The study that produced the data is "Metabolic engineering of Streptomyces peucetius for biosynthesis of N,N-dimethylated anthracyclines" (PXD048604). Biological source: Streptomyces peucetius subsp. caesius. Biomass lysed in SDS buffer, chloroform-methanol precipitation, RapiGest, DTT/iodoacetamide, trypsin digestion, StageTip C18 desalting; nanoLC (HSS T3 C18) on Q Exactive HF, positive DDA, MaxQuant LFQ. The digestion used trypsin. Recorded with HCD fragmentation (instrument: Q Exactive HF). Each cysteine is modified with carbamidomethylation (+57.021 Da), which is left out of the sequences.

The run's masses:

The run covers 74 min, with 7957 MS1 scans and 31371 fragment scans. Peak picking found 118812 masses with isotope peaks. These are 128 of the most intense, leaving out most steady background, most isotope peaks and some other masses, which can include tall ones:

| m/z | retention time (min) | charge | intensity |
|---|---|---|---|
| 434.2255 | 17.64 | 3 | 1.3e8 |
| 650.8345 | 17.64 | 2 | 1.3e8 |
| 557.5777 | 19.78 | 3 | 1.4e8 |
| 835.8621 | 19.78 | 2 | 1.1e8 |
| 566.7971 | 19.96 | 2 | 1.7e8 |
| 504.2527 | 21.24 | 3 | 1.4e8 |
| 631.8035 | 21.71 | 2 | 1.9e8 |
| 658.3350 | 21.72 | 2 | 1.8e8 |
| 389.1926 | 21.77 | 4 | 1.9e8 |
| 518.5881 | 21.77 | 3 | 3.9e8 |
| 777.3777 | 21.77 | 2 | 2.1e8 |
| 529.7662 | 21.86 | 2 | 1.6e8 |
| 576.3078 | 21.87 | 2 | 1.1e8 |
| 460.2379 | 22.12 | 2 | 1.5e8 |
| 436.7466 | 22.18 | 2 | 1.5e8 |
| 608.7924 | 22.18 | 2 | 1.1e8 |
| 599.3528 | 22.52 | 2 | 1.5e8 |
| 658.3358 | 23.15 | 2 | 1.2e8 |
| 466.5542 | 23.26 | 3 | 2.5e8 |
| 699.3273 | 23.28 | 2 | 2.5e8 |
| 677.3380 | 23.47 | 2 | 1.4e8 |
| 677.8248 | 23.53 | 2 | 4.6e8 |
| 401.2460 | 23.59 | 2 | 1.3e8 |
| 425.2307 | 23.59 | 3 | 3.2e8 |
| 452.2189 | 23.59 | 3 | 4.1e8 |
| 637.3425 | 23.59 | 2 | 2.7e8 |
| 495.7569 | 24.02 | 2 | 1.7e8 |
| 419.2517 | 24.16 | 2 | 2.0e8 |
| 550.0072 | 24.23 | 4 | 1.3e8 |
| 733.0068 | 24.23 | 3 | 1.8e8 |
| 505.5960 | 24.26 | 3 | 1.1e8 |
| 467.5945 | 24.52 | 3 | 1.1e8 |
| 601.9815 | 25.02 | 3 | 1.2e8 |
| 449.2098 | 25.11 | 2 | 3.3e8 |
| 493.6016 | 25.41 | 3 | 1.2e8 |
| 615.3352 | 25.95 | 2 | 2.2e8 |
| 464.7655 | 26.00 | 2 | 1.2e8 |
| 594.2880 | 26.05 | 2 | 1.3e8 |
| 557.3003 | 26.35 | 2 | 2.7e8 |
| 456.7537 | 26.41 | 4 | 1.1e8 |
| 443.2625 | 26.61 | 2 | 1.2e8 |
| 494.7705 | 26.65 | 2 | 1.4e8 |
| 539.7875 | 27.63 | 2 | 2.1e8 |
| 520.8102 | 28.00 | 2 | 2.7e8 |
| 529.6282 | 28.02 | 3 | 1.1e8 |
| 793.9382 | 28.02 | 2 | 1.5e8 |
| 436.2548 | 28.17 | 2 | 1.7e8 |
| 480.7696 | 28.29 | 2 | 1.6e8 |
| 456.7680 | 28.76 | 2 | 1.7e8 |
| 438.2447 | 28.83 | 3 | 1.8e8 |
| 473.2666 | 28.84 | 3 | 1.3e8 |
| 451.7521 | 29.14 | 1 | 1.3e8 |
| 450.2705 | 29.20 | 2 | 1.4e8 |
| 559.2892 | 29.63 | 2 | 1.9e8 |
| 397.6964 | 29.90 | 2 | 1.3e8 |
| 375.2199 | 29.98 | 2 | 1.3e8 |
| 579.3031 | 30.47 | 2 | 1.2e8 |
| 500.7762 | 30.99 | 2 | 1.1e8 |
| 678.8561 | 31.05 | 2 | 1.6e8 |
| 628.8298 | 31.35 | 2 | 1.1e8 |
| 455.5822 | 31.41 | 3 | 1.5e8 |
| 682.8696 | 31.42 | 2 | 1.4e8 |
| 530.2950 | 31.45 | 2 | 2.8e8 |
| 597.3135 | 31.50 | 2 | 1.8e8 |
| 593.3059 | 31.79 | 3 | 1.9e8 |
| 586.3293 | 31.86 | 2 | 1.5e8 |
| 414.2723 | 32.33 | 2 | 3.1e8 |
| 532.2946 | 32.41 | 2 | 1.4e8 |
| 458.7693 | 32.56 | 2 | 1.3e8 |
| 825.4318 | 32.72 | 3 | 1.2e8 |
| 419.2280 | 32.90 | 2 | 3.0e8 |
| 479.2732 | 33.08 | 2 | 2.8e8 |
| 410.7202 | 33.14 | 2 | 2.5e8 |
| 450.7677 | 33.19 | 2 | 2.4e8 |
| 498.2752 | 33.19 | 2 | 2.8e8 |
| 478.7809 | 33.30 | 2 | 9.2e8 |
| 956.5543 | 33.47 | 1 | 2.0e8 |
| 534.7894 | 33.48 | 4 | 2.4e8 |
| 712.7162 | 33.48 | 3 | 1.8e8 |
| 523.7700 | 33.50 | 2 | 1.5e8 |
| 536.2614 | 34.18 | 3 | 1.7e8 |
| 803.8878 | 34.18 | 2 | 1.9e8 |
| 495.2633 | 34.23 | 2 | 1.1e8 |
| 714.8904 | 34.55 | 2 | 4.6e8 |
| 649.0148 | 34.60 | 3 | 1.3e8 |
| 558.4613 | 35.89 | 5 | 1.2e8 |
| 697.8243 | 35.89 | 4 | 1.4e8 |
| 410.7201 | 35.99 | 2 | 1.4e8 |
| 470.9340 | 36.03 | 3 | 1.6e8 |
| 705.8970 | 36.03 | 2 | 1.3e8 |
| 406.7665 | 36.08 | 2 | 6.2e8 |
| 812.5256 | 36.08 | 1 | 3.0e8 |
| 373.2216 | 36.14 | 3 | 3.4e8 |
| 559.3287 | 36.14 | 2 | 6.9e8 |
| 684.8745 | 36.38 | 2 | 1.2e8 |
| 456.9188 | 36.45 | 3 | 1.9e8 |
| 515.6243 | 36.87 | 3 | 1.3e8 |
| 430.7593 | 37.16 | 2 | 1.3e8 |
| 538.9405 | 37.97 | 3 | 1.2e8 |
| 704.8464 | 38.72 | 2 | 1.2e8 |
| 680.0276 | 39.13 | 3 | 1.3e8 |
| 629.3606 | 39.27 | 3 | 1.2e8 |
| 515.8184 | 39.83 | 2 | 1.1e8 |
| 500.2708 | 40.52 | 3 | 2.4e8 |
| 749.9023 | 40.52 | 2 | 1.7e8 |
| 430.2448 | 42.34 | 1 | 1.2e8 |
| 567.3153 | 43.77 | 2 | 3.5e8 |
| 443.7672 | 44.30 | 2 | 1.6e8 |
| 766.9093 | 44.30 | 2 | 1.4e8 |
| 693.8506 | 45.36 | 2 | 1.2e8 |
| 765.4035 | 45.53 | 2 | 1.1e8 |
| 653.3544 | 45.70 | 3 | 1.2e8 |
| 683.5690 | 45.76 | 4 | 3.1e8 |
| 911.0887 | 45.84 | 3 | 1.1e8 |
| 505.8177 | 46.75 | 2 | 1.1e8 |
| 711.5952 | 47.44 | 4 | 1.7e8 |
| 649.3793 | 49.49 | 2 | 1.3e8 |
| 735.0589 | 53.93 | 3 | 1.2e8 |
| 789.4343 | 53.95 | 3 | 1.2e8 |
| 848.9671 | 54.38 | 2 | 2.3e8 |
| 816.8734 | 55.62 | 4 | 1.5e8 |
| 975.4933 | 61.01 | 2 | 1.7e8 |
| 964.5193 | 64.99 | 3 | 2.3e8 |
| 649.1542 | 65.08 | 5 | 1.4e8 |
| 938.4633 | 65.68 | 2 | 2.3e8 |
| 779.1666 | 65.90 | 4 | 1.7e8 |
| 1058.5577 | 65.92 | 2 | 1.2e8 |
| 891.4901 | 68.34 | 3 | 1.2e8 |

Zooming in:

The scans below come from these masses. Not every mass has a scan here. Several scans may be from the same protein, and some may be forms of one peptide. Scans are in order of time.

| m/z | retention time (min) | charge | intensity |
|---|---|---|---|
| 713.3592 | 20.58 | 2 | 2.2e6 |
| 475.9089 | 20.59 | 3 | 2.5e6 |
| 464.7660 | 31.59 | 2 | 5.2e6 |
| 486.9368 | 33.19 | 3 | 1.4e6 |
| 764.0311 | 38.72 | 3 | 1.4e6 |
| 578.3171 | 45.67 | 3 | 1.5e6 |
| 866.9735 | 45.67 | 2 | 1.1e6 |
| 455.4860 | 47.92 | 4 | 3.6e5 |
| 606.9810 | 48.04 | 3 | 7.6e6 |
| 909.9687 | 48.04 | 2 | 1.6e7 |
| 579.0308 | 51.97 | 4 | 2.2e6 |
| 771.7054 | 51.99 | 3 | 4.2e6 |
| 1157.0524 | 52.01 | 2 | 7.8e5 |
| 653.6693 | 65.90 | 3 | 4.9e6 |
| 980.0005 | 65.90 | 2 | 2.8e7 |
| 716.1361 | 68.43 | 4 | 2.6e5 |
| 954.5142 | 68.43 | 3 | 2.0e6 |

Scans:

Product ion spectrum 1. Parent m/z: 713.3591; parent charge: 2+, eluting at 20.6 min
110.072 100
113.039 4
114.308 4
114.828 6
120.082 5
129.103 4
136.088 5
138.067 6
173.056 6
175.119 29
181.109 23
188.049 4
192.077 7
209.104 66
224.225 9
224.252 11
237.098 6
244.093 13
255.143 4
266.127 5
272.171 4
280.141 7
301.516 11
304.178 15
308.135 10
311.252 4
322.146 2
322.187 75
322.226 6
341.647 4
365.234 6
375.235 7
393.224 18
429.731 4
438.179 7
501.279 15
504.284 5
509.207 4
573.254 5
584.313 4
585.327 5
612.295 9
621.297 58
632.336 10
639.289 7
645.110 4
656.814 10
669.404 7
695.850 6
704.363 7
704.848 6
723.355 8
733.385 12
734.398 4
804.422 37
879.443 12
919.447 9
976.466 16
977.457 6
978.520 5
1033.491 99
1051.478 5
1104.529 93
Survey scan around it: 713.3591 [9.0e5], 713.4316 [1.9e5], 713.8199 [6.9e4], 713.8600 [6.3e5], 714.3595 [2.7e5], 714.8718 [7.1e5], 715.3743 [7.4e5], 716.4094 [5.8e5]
Candidate: IAHAGGDATGAEISR
ID confidence: high
Labelled peaks: 110.072 (imm H); 173.056 (GD internal); 175.119 (y(1)); 181.109 (AH-CO internal); 209.104 (AH internal); 244.093 (GDA internal); 266.127 (HAG internal); 280.141 (AHA internal); 304.178 (b(3)-H2O); 322.187 (b(3)); 375.235 (y(3)); 393.224 (b(4)); 612.295 (y(13)-H2O²⁺); 621.297 (y(13)²⁺); 632.336 (y(6)); 656.814 (y(14)²⁺); 704.848 (parent-NH3²⁺); 733.385 (y(7)); 804.422 (y(8)); 919.447 (y(9)); 976.466 (y(10)); 1033.491 (y(11)); 1051.478 (b(12)); 1104.529 (y(12))

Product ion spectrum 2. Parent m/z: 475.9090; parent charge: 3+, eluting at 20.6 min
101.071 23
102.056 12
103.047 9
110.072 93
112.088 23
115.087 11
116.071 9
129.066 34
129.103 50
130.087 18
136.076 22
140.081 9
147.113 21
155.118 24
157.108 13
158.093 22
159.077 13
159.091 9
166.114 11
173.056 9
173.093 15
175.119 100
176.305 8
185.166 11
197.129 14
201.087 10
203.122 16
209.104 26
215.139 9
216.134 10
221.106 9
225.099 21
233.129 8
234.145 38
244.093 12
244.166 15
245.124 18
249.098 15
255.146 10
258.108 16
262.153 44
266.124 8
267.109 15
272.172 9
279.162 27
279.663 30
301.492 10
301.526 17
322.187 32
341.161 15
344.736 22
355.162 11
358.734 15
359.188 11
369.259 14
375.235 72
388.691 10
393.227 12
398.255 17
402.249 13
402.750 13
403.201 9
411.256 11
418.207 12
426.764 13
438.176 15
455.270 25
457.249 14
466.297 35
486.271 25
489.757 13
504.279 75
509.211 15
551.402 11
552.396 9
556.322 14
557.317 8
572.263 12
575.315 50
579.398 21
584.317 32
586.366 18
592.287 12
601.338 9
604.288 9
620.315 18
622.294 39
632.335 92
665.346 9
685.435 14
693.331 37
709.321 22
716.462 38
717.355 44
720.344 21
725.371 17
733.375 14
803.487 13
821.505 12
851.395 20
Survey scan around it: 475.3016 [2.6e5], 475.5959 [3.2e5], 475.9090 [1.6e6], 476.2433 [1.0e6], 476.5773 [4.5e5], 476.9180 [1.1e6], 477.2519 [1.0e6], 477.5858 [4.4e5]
Same neutral mass as scan 1, in a different charge state and at about the same time. Shared peaks include that scan's b(3), b(4), y(1), y(3) and y(6).
Candidate: IAHAGGDATGAEISR
ID confidence: high
Labelled peaks: 102.056 (imm E); 110.072 (imm H); 112.088 (imm R-NH3); 157.108 (y(1)-H2O); 158.093 (y(1)-NH3); 175.119 (y(1)); 244.093 (GDA internal); 245.124 (y(2)-NH3); 258.108 (GAE internal); 262.153 (y(2)); 266.124 (HAG internal); 322.187 (b(3)); 375.235 (y(3)); 388.691 (b(9)-H2O²⁺); 393.227 (b(4)); 486.271 (y(4)-H2O); 504.279 (y(4)); 575.315 (y(5)); 604.288 (b(7)-H2O); 622.294 (b(7)); 632.335 (y(6)); 693.331 (b(8)); 851.395 (b(10))

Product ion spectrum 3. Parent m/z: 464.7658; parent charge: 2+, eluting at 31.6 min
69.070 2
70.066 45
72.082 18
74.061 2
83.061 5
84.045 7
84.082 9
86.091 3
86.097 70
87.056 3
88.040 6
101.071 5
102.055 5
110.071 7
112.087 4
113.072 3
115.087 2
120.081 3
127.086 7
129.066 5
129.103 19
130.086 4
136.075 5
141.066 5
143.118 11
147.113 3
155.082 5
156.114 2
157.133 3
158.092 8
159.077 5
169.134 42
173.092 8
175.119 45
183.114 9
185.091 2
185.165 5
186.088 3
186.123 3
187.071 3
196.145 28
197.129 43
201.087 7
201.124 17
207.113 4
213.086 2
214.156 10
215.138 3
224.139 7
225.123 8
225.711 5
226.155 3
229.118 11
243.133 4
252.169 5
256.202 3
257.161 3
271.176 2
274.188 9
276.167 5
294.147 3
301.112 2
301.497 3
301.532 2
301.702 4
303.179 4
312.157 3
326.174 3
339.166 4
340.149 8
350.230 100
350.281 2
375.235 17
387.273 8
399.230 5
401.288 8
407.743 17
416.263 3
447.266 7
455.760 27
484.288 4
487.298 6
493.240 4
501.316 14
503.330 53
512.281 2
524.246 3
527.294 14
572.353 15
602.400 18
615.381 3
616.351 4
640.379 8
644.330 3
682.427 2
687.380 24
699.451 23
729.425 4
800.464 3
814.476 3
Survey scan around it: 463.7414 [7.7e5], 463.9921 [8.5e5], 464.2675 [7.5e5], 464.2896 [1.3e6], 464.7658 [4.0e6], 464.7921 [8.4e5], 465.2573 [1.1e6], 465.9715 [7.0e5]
Candidate: QLDANLVR
ID confidence: high
Labelled peaks: 72.082 (imm V); 84.045 (imm Q-NH3); 86.097 (imm L/I); 87.056 (imm N); 88.040 (imm D); 101.071 (a(1)); 112.087 (imm R-NH3); 158.092 (y(1)-NH3); 175.119 (y(1)); 214.156 (a(2)); 224.139 (b(2)-H2O); 225.123 (b(2)-NH3); 257.161 (y(2)-NH3); 274.188 (y(2)); 301.112 (DAN internal); 339.166 (b(3)-H2O); 340.149 (b(3)-NH3); 387.273 (y(3)); 455.760 (parent-H2O²⁺); 484.288 (y(4)-NH3); 501.316 (y(4)); 524.246 (b(5)-H2O); 572.353 (y(5)); 687.380 (y(6)); 800.464 (y(7))

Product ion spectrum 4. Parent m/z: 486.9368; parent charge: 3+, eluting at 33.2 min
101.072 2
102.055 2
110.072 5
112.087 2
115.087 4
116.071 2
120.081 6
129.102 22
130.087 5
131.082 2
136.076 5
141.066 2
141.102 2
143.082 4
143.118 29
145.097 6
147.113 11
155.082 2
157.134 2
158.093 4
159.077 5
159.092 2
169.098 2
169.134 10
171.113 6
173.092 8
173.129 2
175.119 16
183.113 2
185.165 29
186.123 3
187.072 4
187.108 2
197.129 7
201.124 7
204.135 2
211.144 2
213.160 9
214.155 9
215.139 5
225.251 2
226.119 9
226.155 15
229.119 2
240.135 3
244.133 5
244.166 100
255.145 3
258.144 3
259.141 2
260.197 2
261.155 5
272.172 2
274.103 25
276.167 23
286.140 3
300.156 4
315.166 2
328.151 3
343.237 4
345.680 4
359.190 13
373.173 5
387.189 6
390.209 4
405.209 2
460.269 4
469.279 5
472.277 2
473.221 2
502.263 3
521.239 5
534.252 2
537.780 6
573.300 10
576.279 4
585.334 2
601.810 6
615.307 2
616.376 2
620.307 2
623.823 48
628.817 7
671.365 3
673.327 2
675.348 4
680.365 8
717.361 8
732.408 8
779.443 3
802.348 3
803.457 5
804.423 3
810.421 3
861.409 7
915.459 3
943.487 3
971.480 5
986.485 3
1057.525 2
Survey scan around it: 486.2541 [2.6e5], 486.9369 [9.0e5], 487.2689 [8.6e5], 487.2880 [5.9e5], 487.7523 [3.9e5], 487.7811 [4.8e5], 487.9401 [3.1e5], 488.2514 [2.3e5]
Candidate: VLTAAALEREETR
ID confidence: high
Labelled peaks: 102.055 (imm E); 112.087 (imm R-NH3); 158.093 (y(1)-NH3); 175.119 (y(1)); 185.165 (a(2)); 213.160 (b(2)); 259.141 (y(2)-NH3); 276.167 (y(2)); 315.166 (TAAA internal); 345.680 (y(5)²⁺); 405.209 (y(3)); 502.263 (y(8)²⁺); 534.252 (y(4)); 537.780 (y(9)²⁺); 573.300 (y(10)²⁺); 615.307 (y(11)-NH3²⁺); 623.823 (y(11)²⁺); 671.365 (y(12)-H2O²⁺); 673.327 (y(5)-NH3); 680.365 (y(12)²⁺); 915.459 (y(7)-NH3); 986.485 (y(8)-NH3); 1057.525 (y(9)-NH3)

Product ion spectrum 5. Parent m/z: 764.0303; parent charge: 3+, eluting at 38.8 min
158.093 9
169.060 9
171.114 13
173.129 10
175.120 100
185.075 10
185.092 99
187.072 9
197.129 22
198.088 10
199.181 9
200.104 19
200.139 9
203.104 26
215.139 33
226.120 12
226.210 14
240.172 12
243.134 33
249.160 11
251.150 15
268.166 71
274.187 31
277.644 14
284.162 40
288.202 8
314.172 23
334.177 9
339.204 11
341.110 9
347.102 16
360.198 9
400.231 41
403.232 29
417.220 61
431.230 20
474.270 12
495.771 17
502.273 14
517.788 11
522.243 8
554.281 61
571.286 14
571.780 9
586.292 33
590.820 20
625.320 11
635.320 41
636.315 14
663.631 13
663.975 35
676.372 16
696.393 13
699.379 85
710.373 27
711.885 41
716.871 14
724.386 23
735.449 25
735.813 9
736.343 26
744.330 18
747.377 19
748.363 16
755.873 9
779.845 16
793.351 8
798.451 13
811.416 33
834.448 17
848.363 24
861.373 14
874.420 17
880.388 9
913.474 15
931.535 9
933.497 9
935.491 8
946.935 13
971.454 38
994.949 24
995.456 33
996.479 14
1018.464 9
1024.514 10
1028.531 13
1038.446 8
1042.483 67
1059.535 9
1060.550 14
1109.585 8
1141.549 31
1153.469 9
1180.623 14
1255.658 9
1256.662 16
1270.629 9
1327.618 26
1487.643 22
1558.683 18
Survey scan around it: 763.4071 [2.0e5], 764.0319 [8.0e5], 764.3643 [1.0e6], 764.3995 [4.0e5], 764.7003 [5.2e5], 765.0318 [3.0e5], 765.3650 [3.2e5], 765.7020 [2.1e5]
Candidate: TTVPGLYACGEVACTGVHGANR
ID confidence: high
Labelled peaks: 158.093 (y(1)-NH3); 175.120 (y(1)); 185.092 (b(2)-H2O); 203.104 (b(2)); 268.166 (PGL internal); 277.644 (y(5)²⁺); 284.162 (b(3)-H2O); 334.177 (GLY internal); 347.102 (CGE internal); 360.198 (y(3)); 417.220 (y(4)); 431.230 (PGLY internal); 554.281 (y(5)); 571.286 (y(11)²⁺); 636.315 (y(6)-NH3); 710.373 (y(7)); 735.813 (y(14)-NH3²⁺); 744.330 (y(14)²⁺); 779.845 (y(15)²⁺); 811.416 (y(8)); 861.373 (y(16)²⁺); 971.454 (y(9)); 994.949 (y(19)²⁺); 995.456 (y(19)²⁺ M+1); 1042.483 (y(10)); 1141.549 (y(11)); 1327.618 (y(13)); 1487.643 (y(14)); 1558.683 (y(15))

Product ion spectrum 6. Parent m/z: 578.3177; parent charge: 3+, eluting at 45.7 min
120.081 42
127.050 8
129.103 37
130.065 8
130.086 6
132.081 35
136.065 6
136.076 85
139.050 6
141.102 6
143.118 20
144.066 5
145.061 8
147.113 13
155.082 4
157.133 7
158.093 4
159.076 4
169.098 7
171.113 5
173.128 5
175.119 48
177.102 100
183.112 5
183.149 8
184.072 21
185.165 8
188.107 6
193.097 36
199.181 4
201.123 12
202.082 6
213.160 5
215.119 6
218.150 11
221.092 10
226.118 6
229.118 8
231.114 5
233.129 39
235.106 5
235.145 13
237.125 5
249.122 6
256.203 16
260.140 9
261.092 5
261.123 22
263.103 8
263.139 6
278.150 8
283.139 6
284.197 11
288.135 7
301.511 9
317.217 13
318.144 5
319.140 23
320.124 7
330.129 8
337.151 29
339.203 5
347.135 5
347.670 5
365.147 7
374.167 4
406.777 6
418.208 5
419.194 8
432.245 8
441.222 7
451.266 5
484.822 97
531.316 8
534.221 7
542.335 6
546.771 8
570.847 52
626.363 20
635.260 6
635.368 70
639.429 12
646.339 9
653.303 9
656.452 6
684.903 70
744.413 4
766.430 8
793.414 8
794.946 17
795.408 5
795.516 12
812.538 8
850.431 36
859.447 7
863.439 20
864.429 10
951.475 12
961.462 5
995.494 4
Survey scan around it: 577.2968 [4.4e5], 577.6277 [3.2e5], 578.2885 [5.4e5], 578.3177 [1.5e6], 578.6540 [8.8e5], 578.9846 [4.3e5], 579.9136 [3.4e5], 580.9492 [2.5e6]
Candidate: GSGYVEGDGVGVLVLRR
ID confidence: high
Labelled peaks: 127.050 (b(2)-H2O); 136.076 (imm Y); 145.061 (b(2)); 158.093 (y(1)-NH3); 175.119 (y(1)); 184.072 (b(3)-H2O); 202.082 (b(3)); 337.151 (a(4)); 347.135 (b(4)-H2O); 365.147 (b(4)); 406.777 (y(7)²⁺); 484.822 (y(9)²⁺); 542.335 (y(10)²⁺); 570.847 (y(11)²⁺); 626.363 (y(12)-H2O²⁺); 635.368 (y(12)²⁺); 639.429 (y(5)-NH3); 656.452 (y(5)); 684.903 (y(13)²⁺); 766.430 (y(14)²⁺); 794.946 (y(15)²⁺); 795.516 (y(7)-NH3)

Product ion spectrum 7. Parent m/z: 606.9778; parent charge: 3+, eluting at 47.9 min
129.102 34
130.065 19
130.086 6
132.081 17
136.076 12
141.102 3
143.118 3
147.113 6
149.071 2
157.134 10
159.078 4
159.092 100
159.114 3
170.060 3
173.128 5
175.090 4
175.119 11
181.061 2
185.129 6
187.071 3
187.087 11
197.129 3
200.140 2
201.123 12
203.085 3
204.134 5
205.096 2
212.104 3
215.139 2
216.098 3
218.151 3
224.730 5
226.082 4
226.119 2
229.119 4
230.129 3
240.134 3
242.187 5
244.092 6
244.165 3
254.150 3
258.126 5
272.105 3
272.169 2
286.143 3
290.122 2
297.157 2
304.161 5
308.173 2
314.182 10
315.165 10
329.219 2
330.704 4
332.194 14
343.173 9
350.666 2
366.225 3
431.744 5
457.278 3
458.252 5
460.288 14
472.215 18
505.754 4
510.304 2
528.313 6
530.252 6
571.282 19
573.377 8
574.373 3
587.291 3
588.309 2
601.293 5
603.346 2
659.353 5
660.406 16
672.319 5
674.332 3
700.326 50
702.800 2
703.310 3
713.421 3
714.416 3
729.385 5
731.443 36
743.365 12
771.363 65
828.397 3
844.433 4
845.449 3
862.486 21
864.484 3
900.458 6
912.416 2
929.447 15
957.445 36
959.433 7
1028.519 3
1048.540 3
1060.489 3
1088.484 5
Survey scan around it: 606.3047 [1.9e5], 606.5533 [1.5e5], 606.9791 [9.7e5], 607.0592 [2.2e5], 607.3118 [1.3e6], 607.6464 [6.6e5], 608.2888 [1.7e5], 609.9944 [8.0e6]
Candidate: RADEVEAWMASLKQGK
ID confidence: high
Labelled peaks: 129.102 (y(1)-H2O); 130.086 (y(1)-NH3); 147.113 (y(1)); 159.078 (AS internal); 159.092 (imm W); 173.128 (SL-CO internal); 175.090 (MA-CO internal); 187.071 (AD internal); 201.123 (SL internal); 203.085 (MA internal); 204.134 (y(2)); 229.119 (EV internal); 230.129 (AW-CO internal); 242.187 (LK internal); 258.126 (AW internal); 286.143 (b(5)²⁺); 314.182 (y(3)-H2O); 315.165 (y(3)-NH3); 329.219 (SLK internal); 330.704 (y(6)²⁺); 332.194 (y(3)); 343.173 (b(3)); 350.666 (b(6)²⁺); 366.225 (y(7)²⁺); 431.744 (y(8)²⁺); 457.278 (SLKQ internal); 460.288 (y(4)); 472.215 (b(4)); 571.282 (b(5)); 573.377 (y(5)); 601.293 (parent-NH3³⁺); 660.406 (y(6)); 700.326 (b(6)); 713.421 (y(7)-H2O); 714.416 (y(7)-NH3); 731.443 (y(7)); 743.365 (a(7)); 771.363 (b(7)); 828.397 (b(15)-NH3²⁺); 845.449 (y(8)-NH3); 862.486 (y(8)); 929.447 (a(8)); 957.445 (b(8)); 1060.489 (a(9)); 1088.484 (b(9))

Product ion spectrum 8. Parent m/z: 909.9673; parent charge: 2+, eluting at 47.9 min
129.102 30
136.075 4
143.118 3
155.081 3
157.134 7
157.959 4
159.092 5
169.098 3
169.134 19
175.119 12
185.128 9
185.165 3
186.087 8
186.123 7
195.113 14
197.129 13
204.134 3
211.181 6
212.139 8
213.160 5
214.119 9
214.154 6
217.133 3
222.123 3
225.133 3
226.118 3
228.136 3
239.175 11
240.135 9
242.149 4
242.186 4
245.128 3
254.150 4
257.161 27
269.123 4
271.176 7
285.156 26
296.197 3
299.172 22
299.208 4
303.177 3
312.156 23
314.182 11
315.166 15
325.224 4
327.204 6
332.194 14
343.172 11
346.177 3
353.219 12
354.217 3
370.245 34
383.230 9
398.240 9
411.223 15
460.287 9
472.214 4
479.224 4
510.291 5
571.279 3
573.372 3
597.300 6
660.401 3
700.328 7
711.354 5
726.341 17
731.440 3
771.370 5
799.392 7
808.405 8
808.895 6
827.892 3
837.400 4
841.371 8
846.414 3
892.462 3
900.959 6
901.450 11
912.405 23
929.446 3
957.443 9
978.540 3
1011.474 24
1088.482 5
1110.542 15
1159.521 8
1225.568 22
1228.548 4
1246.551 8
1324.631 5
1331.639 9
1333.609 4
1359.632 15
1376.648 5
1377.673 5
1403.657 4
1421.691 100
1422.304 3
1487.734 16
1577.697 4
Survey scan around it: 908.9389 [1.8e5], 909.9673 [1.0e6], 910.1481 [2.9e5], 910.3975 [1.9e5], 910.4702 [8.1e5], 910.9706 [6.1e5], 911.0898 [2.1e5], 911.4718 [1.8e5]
The same neutral mass as scan 7, at another charge and at about the same time. Recurring here: scan 7's b(8), b(9), y(2), y(3), y(4), y(5), y(6) and y(7).
Candidate: RADEVEAWMASLKQGK
ID confidence: high
Labelled peaks: 129.102 (y(1)-H2O); 159.092 (imm W); 186.123 (y(2)-H2O); 204.134 (y(2)); 314.182 (y(3)-H2O); 315.166 (y(3)-NH3); 332.194 (y(3)); 343.172 (b(3)); 370.245 (LKQ internal); 460.287 (y(4)); 472.214 (b(4)); 479.224 (b(8)²⁺); 571.279 (b(5)); 573.372 (y(5)); 660.401 (y(6)); 700.328 (b(6)); 731.440 (y(7)); 771.370 (b(7)); 799.392 (b(14)-H2O²⁺); 808.405 (b(14)²⁺); 900.959 (parent-H2O²⁺); 901.450 (parent-NH3²⁺); 929.446 (a(8)); 957.443 (b(8)); 1088.482 (b(9)); 1159.521 (b(10)); 1228.548 (b(11)-H2O); 1246.551 (b(11)); 1331.639 (a(12)); 1359.632 (b(12)); 1487.734 (b(13))

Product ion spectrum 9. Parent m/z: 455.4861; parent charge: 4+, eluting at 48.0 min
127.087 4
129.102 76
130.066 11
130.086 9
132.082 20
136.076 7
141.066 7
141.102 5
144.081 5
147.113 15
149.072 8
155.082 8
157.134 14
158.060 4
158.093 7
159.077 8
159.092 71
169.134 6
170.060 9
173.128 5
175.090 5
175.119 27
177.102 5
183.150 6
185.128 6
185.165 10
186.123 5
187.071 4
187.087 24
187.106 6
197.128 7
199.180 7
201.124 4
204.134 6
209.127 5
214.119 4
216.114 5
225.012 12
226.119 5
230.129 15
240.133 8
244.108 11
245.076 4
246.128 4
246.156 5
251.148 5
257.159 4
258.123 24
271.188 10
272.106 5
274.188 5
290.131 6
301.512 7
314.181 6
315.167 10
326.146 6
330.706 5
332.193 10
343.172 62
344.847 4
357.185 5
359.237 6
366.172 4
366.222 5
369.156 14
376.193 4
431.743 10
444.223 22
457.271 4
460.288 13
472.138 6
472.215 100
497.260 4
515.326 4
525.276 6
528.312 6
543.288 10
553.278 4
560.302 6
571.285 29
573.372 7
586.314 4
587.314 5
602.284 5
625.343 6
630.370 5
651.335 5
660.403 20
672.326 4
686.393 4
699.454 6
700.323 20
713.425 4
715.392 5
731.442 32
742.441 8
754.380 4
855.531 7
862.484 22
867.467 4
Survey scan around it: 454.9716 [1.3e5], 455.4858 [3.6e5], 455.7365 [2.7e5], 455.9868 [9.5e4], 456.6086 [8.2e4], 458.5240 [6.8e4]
The same neutral mass as scan 7, at another charge and at about the same time. The peaks in common include scan 7's y(4), y(5), y(6), y(6)²⁺, y(7), y(7)²⁺, y(8) and y(8)²⁺.
Candidate: RADEVEAWMASLKQGK
ID confidence: high
Labelled peaks: 129.102 (y(1)-H2O); 130.086 (y(1)-NH3); 141.066 (AS-H2O internal); 147.113 (y(1)); 159.077 (AS internal); 159.092 (imm W); 173.128 (SL-CO internal); 186.123 (y(2)-H2O); 187.071 (AD internal); 187.106 (y(2)-NH3); 201.124 (SL internal); 204.134 (y(2)); 230.129 (AW-CO internal); 245.076 (DE internal); 257.159 (KQ internal); 258.123 (AW internal); 314.181 (y(3)-H2O); 315.167 (y(3)-NH3); 326.146 (b(3)-NH3); 330.706 (y(6)²⁺); 332.193 (y(3)); 343.172 (b(3)); 366.222 (y(7)²⁺); 431.743 (y(8)²⁺); 444.223 (a(4)); 460.288 (y(4)); 472.215 (b(4)); 543.288 (a(5)); 553.278 (b(5)-H2O); 560.302 (y(10)²⁺); 571.285 (b(5)); 573.372 (y(5)); 660.403 (y(6)); 672.326 (a(6)); 700.323 (b(6)); 713.425 (y(7)-H2O); 731.442 (y(7)); 862.484 (y(8))

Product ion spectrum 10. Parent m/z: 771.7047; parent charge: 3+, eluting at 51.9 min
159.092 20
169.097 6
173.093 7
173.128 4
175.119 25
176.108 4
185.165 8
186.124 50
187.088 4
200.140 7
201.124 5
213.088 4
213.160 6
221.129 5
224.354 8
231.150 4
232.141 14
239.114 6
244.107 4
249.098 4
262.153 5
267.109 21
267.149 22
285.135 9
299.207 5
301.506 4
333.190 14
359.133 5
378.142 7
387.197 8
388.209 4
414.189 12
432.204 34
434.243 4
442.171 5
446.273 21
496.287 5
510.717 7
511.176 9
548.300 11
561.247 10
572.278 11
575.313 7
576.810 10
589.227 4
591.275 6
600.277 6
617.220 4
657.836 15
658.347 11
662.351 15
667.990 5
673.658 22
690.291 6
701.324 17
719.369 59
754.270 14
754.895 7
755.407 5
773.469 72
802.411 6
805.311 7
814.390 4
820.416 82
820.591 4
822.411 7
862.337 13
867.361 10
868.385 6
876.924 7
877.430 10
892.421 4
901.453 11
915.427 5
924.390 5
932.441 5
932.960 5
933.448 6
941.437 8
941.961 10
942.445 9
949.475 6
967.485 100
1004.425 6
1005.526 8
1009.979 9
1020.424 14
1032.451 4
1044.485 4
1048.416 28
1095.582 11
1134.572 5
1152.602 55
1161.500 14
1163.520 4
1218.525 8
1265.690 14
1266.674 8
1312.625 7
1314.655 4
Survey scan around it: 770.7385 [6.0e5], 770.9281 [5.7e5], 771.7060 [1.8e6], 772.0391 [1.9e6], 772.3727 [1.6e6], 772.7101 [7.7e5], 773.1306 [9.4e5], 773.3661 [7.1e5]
Candidate: FFHEEDGWIGKFTGSEIASR
ID confidence: high
Labelled peaks: 159.092 (imm W); 175.119 (y(1)); 186.124 (GK internal); 239.114 (HE-CO internal); 244.107 (GW internal); 249.098 (HE-H2O internal); 262.153 (y(2)); 267.109 (HE internal); 267.149 (a(2)); 285.135 (FH internal); 299.207 (IGK internal); 333.190 (y(3)); 359.133 (DGW internal); 414.189 (b(3)-H2O); 432.204 (b(3)); 434.243 (GKFT internal); 446.273 (y(4)); 511.176 (HEED internal); 548.300 (y(10)²⁺); 561.247 (b(4)); 575.313 (y(5)); 576.810 (y(11)²⁺); 662.351 (y(6)); 673.658 (y(18)³⁺); 690.291 (b(5)); 719.369 (y(7)); 754.895 (y(14)²⁺); 802.411 (y(8)-H2O); 805.311 (b(6)); 820.416 (y(8)); 862.337 (b(7)); 876.924 (y(16)²⁺); 877.430 (y(16)²⁺ M+1); 932.441 (y(17)-H2O²⁺); 949.475 (y(9)-H2O); 967.485 (y(9)); 1009.979 (y(18)²⁺); 1020.424 (a(8)); 1048.416 (b(8)); 1095.582 (y(10)); 1152.602 (y(11)); 1161.500 (b(9)); 1218.525 (b(10)); 1265.690 (y(12))

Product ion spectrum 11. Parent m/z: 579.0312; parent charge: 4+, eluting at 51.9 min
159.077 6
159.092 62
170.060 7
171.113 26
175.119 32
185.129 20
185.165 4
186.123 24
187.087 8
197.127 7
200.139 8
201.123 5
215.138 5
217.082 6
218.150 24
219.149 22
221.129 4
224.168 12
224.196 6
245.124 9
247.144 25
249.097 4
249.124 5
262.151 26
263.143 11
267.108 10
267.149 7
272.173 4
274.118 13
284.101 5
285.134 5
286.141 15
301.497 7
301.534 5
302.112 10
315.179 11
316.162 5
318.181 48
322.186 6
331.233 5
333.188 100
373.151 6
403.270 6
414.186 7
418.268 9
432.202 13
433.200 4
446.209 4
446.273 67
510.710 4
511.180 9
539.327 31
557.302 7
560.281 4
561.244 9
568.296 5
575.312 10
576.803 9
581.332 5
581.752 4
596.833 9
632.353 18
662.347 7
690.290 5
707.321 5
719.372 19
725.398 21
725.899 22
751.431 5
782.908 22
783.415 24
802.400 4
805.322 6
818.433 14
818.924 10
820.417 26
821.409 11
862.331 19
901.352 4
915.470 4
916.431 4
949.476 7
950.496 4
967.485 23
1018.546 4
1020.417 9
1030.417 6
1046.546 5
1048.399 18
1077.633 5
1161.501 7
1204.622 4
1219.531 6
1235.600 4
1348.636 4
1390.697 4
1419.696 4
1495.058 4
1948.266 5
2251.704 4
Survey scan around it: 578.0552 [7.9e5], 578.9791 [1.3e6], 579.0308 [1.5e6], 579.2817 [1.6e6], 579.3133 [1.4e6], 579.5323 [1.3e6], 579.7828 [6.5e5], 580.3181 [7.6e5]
The same neutral mass as scan 10, in a different charge state and at about the same time. Recurring here: that scan's y(3), y(4), y(5), y(6), y(7), y(8), y(9) and y(11)²⁺.
Candidate: FFHEEDGWIGKFTGSEIASR
ID confidence: high
Labelled peaks: 159.077 (TG internal); 159.092 (imm W); 171.113 (IG internal); 175.119 (y(1)); 185.129 (IA internal); 186.123 (GK internal); 217.082 (SE internal); 221.129 (FT-CO internal); 245.124 (y(2)-NH3); 249.097 (HE-H2O internal); 249.124 (FT internal); 262.151 (y(2)); 267.108 (HE internal); 267.149 (a(2)); 285.134 (FH internal); 315.179 (y(3)-H2O); 316.162 (y(3)-NH3); 333.188 (y(3)); 414.186 (b(3)-H2O); 432.202 (b(3)); 446.273 (y(4)); 511.180 (HEED internal); 557.302 (y(5)-H2O); 561.244 (b(4)); 568.296 (y(11)-NH3²⁺); 575.312 (y(5)); 576.803 (y(11)²⁺); 662.347 (y(6)); 690.290 (b(5)); 719.372 (y(7)); 802.400 (y(8)-H2O); 805.322 (b(6)); 820.417 (y(8)); 862.331 (b(7)); 949.476 (y(9)-H2O); 967.485 (y(9)); 1030.417 (b(8)-H2O); 1161.501 (b(9))

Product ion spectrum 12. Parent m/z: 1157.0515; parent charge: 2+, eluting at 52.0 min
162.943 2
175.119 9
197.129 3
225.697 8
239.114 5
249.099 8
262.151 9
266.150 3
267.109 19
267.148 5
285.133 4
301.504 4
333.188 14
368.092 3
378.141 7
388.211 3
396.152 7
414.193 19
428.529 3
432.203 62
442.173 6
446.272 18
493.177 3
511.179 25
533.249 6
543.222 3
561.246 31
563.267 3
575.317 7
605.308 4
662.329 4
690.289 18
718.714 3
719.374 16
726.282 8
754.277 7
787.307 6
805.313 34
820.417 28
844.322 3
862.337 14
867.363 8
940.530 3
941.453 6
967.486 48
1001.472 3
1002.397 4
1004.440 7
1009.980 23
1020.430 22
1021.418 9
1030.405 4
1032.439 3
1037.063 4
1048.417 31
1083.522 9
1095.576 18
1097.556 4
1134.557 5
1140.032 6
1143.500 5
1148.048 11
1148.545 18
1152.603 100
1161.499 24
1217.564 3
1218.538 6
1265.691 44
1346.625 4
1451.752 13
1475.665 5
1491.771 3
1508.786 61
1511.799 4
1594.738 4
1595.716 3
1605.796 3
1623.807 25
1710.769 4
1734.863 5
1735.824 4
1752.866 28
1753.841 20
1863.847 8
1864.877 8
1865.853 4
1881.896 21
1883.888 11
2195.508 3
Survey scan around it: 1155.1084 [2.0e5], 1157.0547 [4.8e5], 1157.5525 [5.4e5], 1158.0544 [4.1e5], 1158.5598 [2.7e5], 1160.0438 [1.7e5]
The same neutral mass as scan 10, in a different charge state and at about the same time. The peaks in common include that scan's y(5), y(7), y(8), y(9), y(10), y(11), y(12) and y(18)²⁺.
Candidate: FFHEEDGWIGKFTGSEIASR
ID confidence: high
Labelled peaks: 175.119 (y(1)); 239.114 (HE-CO internal); 249.099 (HE-H2O internal); 262.151 (y(2)); 267.109 (HE internal); 267.148 (a(2)); 285.133 (FH internal); 333.188 (y(3)); 378.141 (HEE-H2O internal); 396.152 (HEE internal); 414.193 (b(3)-H2O); 432.203 (b(3)); 446.272 (y(4)); 511.179 (HEED internal); 533.249 (a(4)); 543.222 (FHEE internal); 561.246 (b(4)); 575.317 (y(5)); 690.289 (b(5)); 719.374 (y(7)); 787.307 (b(6)-H2O); 805.313 (b(6)); 820.417 (y(8)); 844.322 (b(7)-H2O); 862.337 (b(7)); 941.453 (y(17)²⁺); 967.486 (y(9)); 1001.472 (y(18)-NH3²⁺); 1009.980 (y(18)²⁺); 1030.405 (b(8)-H2O); 1048.417 (b(8)); 1083.522 (y(19)²⁺); 1095.576 (y(10)); 1143.500 (b(9)-H2O); 1148.048 (parent-H2O²⁺); 1148.545 (parent-NH3²⁺); 1152.603 (y(11)); 1161.499 (b(9)); 1265.691 (y(12)); 1346.625 (b(11)); 1451.752 (y(13)); 1475.665 (b(12)-H2O); 1491.771 (y(14)-NH3); 1508.786 (y(14)); 1594.738 (b(13)); 1605.796 (y(15)-H2O); 1623.807 (y(15)); 1734.863 (y(16)-H2O); 1735.824 (y(16)-NH3); 1752.866 (y(16)); 1864.877 (y(17)-NH3); 1881.896 (y(17))

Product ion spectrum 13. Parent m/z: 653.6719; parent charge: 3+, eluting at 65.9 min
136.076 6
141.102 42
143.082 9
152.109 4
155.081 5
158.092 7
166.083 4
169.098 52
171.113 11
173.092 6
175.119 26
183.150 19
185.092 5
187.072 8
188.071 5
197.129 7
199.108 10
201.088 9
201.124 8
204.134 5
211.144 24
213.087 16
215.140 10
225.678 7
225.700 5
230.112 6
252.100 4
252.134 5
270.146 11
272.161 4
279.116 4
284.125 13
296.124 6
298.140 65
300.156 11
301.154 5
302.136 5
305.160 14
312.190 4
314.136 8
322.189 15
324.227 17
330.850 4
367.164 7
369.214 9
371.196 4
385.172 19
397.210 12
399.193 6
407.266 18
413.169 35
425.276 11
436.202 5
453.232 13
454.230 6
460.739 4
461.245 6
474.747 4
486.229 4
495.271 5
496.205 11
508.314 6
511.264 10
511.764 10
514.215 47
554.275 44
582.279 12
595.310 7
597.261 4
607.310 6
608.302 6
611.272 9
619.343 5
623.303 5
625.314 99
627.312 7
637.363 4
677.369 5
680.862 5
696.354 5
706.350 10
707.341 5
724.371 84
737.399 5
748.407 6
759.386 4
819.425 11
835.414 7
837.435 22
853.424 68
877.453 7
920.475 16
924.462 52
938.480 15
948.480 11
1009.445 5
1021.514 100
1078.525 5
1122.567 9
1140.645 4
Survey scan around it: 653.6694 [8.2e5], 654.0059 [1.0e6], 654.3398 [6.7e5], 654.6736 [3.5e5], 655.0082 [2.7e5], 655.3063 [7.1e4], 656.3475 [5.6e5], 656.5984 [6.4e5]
Candidate: TPDAEPLLTPAEVATMFR
ID confidence: high
Labelled peaks: 141.102 (PA-CO internal); 155.081 (AT-H2O internal); 158.092 (y(1)-NH3); 169.098 (PA internal); 171.113 (a(2)); 173.092 (AT internal); 175.119 (y(1)); 183.150 (PL-CO internal); 185.092 (PD-CO internal); 187.072 (DA internal); 197.129 (LT-H2O internal); 199.108 (b(2)); 201.088 (AE internal); 211.144 (PL internal); 213.087 (PD internal); 215.140 (LT internal); 252.134 (TPA-H2O internal); 270.146 (TPA internal); 272.161 (VAT internal); 279.116 (MF internal); 284.125 (PDA internal); 296.124 (b(3)-H2O); 298.140 (AEP internal); 300.156 (AEV internal); 305.160 (y(2)-NH3); 312.190 (LTP internal); 314.136 (b(3)); 322.189 (y(2)); 324.227 (PLL internal); 367.164 (b(4)-H2O); 371.196 (AEVA internal); 385.172 (b(4)); 397.210 (PAEV internal); 413.169 (PDAE internal); 425.276 (PLLT internal); 436.202 (y(3)-NH3); 453.232 (y(3)); 496.205 (b(5)-H2O); 511.264 (y(9)²⁺); 511.764 (y(9)²⁺ M+1); 514.215 (b(5)); 554.275 (y(4)); 607.310 (y(5)-H2O); 611.272 (b(6)); 623.303 (PDAEPL internal); 625.314 (y(5)); 706.350 (b(7)-H2O); 819.425 (b(8)-H2O); 835.414 (y(7)-H2O); 837.435 (b(8)); 853.424 (y(7)); 920.475 (b(9)-H2O); 924.462 (y(8)); 938.480 (b(9)); 1021.514 (y(9)); 1122.567 (y(10))

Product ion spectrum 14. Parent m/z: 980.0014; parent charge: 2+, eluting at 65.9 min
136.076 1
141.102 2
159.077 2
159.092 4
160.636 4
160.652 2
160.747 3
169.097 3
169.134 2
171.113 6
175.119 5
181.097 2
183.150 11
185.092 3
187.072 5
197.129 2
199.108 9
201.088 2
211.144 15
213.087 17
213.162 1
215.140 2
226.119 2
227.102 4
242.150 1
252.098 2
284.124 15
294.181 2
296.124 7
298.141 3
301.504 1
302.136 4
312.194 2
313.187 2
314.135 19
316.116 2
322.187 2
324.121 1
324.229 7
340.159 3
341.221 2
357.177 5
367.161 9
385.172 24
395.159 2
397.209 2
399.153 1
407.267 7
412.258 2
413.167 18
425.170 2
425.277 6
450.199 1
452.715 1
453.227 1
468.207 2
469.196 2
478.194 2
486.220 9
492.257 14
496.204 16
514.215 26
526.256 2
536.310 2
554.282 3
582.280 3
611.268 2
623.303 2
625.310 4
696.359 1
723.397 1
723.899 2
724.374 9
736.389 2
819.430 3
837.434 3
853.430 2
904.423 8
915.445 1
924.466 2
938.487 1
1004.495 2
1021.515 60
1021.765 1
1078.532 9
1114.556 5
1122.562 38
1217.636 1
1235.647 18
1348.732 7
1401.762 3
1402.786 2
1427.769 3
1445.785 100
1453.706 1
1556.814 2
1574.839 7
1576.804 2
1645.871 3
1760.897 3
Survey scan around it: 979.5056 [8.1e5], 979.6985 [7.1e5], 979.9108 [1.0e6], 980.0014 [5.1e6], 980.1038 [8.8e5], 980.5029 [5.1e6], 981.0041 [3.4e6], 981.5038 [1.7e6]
The same neutral mass as scan 13, in a different charge state and at about the same time. The peaks in common include that scan's y(2), y(3), y(4), y(5), y(7), y(8), y(9) and y(10).
Candidate: TPDAEPLLTPAEVATMFR
ID confidence: high
Labelled peaks: 141.102 (PA-CO internal); 159.077 (DA-CO internal); 169.097 (PA internal); 171.113 (a(2)); 175.119 (y(1)); 181.097 (b(2)-H2O); 183.150 (PL-CO internal); 185.092 (PD-CO internal); 187.072 (DA internal); 197.129 (LT-H2O internal); 199.108 (b(2)); 201.088 (AE internal); 211.144 (PL internal); 213.087 (PD internal); 215.140 (LT internal); 227.102 (EP internal); 284.124 (PDA internal); 294.181 (LTP-H2O internal); 296.124 (b(3)-H2O); 298.141 (AEP internal); 312.194 (LTP internal); 314.135 (b(3)); 316.116 (DAE internal); 322.187 (y(2)); 324.229 (PLL internal); 357.177 (a(4)); 367.161 (b(4)-H2O); 385.172 (b(4)); 397.209 (PAEV internal); 413.167 (PDAE internal); 425.277 (PLLT internal); 453.227 (y(3)); 486.220 (a(5)); 496.204 (b(5)-H2O); 514.215 (b(5)); 554.282 (y(4)); 611.268 (b(6)); 623.303 (PDAEPL internal); 625.310 (y(5)); 723.397 (y(13)²⁺); 723.899 (y(13)²⁺ M+1); 724.374 (y(6)); 819.430 (b(8)-H2O); 837.434 (b(8)); 853.430 (y(7)); 924.466 (y(8)); 938.487 (b(9)); 1004.495 (y(9)-NH3); 1021.515 (y(9)); 1122.562 (y(10)); 1217.636 (y(11)-H2O); 1235.647 (y(11)); 1348.732 (y(12)); 1427.769 (y(13)-H2O); 1445.785 (y(13)); 1556.814 (y(14)-H2O); 1574.839 (y(14)); 1645.871 (y(15)); 1760.897 (y(16))

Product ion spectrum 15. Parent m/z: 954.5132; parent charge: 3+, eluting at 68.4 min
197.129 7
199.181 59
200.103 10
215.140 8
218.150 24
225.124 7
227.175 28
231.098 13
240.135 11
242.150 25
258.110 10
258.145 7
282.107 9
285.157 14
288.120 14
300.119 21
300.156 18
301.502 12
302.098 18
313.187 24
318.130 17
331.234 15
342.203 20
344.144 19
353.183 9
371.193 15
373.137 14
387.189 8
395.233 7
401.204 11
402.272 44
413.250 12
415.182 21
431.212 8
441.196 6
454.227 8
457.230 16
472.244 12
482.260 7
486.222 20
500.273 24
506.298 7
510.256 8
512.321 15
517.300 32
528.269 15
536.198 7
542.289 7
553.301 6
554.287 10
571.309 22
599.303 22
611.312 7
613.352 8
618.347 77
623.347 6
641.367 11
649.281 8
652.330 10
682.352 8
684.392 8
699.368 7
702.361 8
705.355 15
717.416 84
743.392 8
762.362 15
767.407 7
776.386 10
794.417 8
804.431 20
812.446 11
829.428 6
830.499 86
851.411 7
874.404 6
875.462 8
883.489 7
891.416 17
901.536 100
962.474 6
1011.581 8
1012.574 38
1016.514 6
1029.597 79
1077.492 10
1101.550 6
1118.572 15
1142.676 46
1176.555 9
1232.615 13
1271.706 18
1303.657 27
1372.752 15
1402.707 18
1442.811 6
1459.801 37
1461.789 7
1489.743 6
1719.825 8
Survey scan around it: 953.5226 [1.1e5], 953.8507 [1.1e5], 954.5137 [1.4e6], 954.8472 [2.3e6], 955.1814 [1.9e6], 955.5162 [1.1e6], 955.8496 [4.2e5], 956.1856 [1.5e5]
Candidate: LLDDAAYEKVNAVSTQ[+0.9840]IQALVTDALAK
ID confidence: high
Labelled peaks: 199.181 (a(2)); 200.103 (QA internal); 218.150 (y(2)); 227.175 (b(2)); 231.098 (TQ[+0.9840] internal); 240.135 (EK-H2O internal); 242.150 (IQ internal); 258.110 (DAA internal); 258.145 (EK internal); 285.157 (VNA internal); 288.120 (TDA internal); 300.119 (STQ[+0.9840]-H2O internal); 300.156 (DAL internal); 302.098 (DDA internal); 313.187 (IQA internal); 318.130 (STQ[+0.9840] internal); 331.234 (y(3)); 342.203 (b(3)); 344.144 (LDD internal); 371.193 (Q[+0.9840]IQ internal); 373.137 (DDAA internal); 387.189 (VTDA internal); 401.204 (TDAL internal); 402.272 (y(4)); 413.250 (KVNA internal); 415.182 (LDDA internal); 431.212 (STQ[+0.9840]I internal); 457.230 (b(4)); 500.273 (y(5)-NH3); 506.298 (y(10)-H2O²⁺); 510.256 (b(9)²⁺); 517.300 (y(5)); 528.269 (b(5)); 571.309 (a(6)); 599.303 (b(6)); 618.347 (y(6)); 652.330 (b(12)²⁺); 717.416 (y(7)); 762.362 (b(7)); 830.499 (y(8)); 851.411 (b(16)-H2O²⁺); 891.416 (b(8)); 901.536 (y(9)); 1011.581 (y(10)-H2O); 1012.574 (y(10)-NH3); 1016.514 (b(19)²⁺); 1029.597 (y(10)); 1101.550 (b(10)-NH3); 1118.572 (b(10)); 1142.676 (y(11)); 1232.615 (b(11)); 1271.706 (y(12)); 1303.657 (b(12)); 1372.752 (y(13)); 1402.707 (b(13)); 1459.801 (y(14)); 1489.743 (b(14)); 1719.825 (b(16))

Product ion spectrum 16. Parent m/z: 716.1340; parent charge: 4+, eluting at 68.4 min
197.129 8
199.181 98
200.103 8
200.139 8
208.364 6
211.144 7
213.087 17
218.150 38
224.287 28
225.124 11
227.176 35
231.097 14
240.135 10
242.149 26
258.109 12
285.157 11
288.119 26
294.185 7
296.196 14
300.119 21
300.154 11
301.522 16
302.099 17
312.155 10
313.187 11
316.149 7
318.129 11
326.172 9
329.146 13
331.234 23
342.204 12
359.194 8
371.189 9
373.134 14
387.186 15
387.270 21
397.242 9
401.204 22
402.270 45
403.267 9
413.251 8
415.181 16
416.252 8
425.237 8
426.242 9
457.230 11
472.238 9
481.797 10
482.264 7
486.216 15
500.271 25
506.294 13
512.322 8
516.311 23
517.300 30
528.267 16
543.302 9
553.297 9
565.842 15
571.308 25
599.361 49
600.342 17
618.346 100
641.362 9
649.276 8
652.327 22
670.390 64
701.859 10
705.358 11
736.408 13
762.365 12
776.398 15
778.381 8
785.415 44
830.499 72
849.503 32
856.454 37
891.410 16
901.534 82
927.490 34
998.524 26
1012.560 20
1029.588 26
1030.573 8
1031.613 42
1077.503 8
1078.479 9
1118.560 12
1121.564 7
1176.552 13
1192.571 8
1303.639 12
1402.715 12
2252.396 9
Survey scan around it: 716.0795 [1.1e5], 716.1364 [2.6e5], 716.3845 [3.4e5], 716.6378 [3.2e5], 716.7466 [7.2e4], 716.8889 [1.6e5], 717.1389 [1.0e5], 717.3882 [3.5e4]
The same neutral mass as scan 15, at another charge and at about the same time. Shared peaks include that scan's y(2), y(3), y(4), y(5), y(6), y(8), y(9) and y(10).
Candidate: LLDDAAYEKVNAVSTQ[+0.9840]IQALVTDALAK
ID confidence: low
Runners-up: LLDDAAYEKVNAVSTQIQ[+0.9840]ALVTDALAK (very low); LLDDAAYEKVNAVSTQIQALVTDALAK via the M+1 peak (very low)
Deamidation and a 13C precursor both add about 1 Da.
Labelled peaks for the leading candidate: 199.181 (a(2)); 200.103 (QA internal); 200.139 (y(2)-H2O); 213.087 (TQ[+0.9840]-H2O internal); 218.150 (y(2)); 227.176 (b(2)); 231.097 (TQ[+0.9840] internal); 242.149 (IQ internal); 258.109 (DAA internal); 285.157 (VNA internal); 288.119 (TDA internal); 300.119 (STQ[+0.9840]-H2O internal); 300.154 (DAL internal); 302.099 (DDA internal); 313.187 (IQA internal); 316.149 (VTD internal); 318.129 (STQ[+0.9840] internal); 331.234 (y(3)); 342.204 (b(3)); 359.194 (AVST internal); 371.189 (Q[+0.9840]IQ internal); 373.134 (DDAA internal); 387.186 (VTDA internal); 401.204 (TDAL internal); 402.270 (y(4)); 413.251 (KVNA internal); 415.181 (LDDA internal); 457.230 (b(4)); 472.238 (TQ[+0.9840]IQ internal); 500.271 (y(5)-NH3); 506.294 (y(10)-H2O²⁺); 517.300 (y(5)); 528.267 (b(5)); 600.342 (y(6)-H2O); 618.346 (y(6)); 652.327 (b(12)²⁺); 701.859 (b(13)²⁺); 762.365 (b(7)); 830.499 (y(8)); 891.410 (b(8)); 901.534 (y(9)); 1012.560 (y(10)-NH3); 1029.588 (y(10)); 1118.560 (b(10)); 1303.639 (b(12)); 1402.715 (b(13))

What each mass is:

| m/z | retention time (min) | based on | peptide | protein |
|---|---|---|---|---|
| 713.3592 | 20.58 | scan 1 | IAHAGGDATGAEISR | L-aspartate oxidase (A0ABY6IA87) |
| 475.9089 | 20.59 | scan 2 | IAHAGGDATGAEISR | L-aspartate oxidase (A0ABY6IA87) |
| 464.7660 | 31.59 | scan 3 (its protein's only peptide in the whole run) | QLDANLVR | Cupin domain-containing protein (A0ABY6IE49) (rests on one peptide) |
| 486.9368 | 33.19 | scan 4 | VLTAAALEREETR | L-aspartate oxidase (A0ABY6IA87) |
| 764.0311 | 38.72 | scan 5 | TTVPGLYACGEVACTGVHGANR | L-aspartate oxidase (A0ABY6IA87) |
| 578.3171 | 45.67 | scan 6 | GSGYVEGDGVGVLVLRR | - |
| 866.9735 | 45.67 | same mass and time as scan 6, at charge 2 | GSGYVEGDGVGVLVLRR | - |
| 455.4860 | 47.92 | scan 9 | RADEVEAWMASLKQGK | - |
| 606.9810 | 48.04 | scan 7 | RADEVEAWMASLKQGK | - |
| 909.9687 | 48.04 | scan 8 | RADEVEAWMASLKQGK | - |
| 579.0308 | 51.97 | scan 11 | FFHEEDGWIGKFTGSEIASR | - |
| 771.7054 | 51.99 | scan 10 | FFHEEDGWIGKFTGSEIASR | - |
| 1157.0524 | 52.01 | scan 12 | FFHEEDGWIGKFTGSEIASR | - |
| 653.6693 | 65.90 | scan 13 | TPDAEPLLTPAEVATMFR | bldC |
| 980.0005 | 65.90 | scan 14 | TPDAEPLLTPAEVATMFR | bldC |
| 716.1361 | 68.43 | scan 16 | LLDDAAYEKVNAVSTQ[+0.9840]IQALVTDALAK (uncertain) | - |
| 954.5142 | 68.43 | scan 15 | LLDDAAYEKVNAVSTQ[+0.9840]IQALVTDALAK | - |

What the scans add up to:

- Scans 1, 2, 4 and 5: 3 peptides of L-aspartate oxidase (OGH68_20535, A0ABY6IA87). These scans cover residues 135-149, 371-392 and 503-515 of its 570 residues.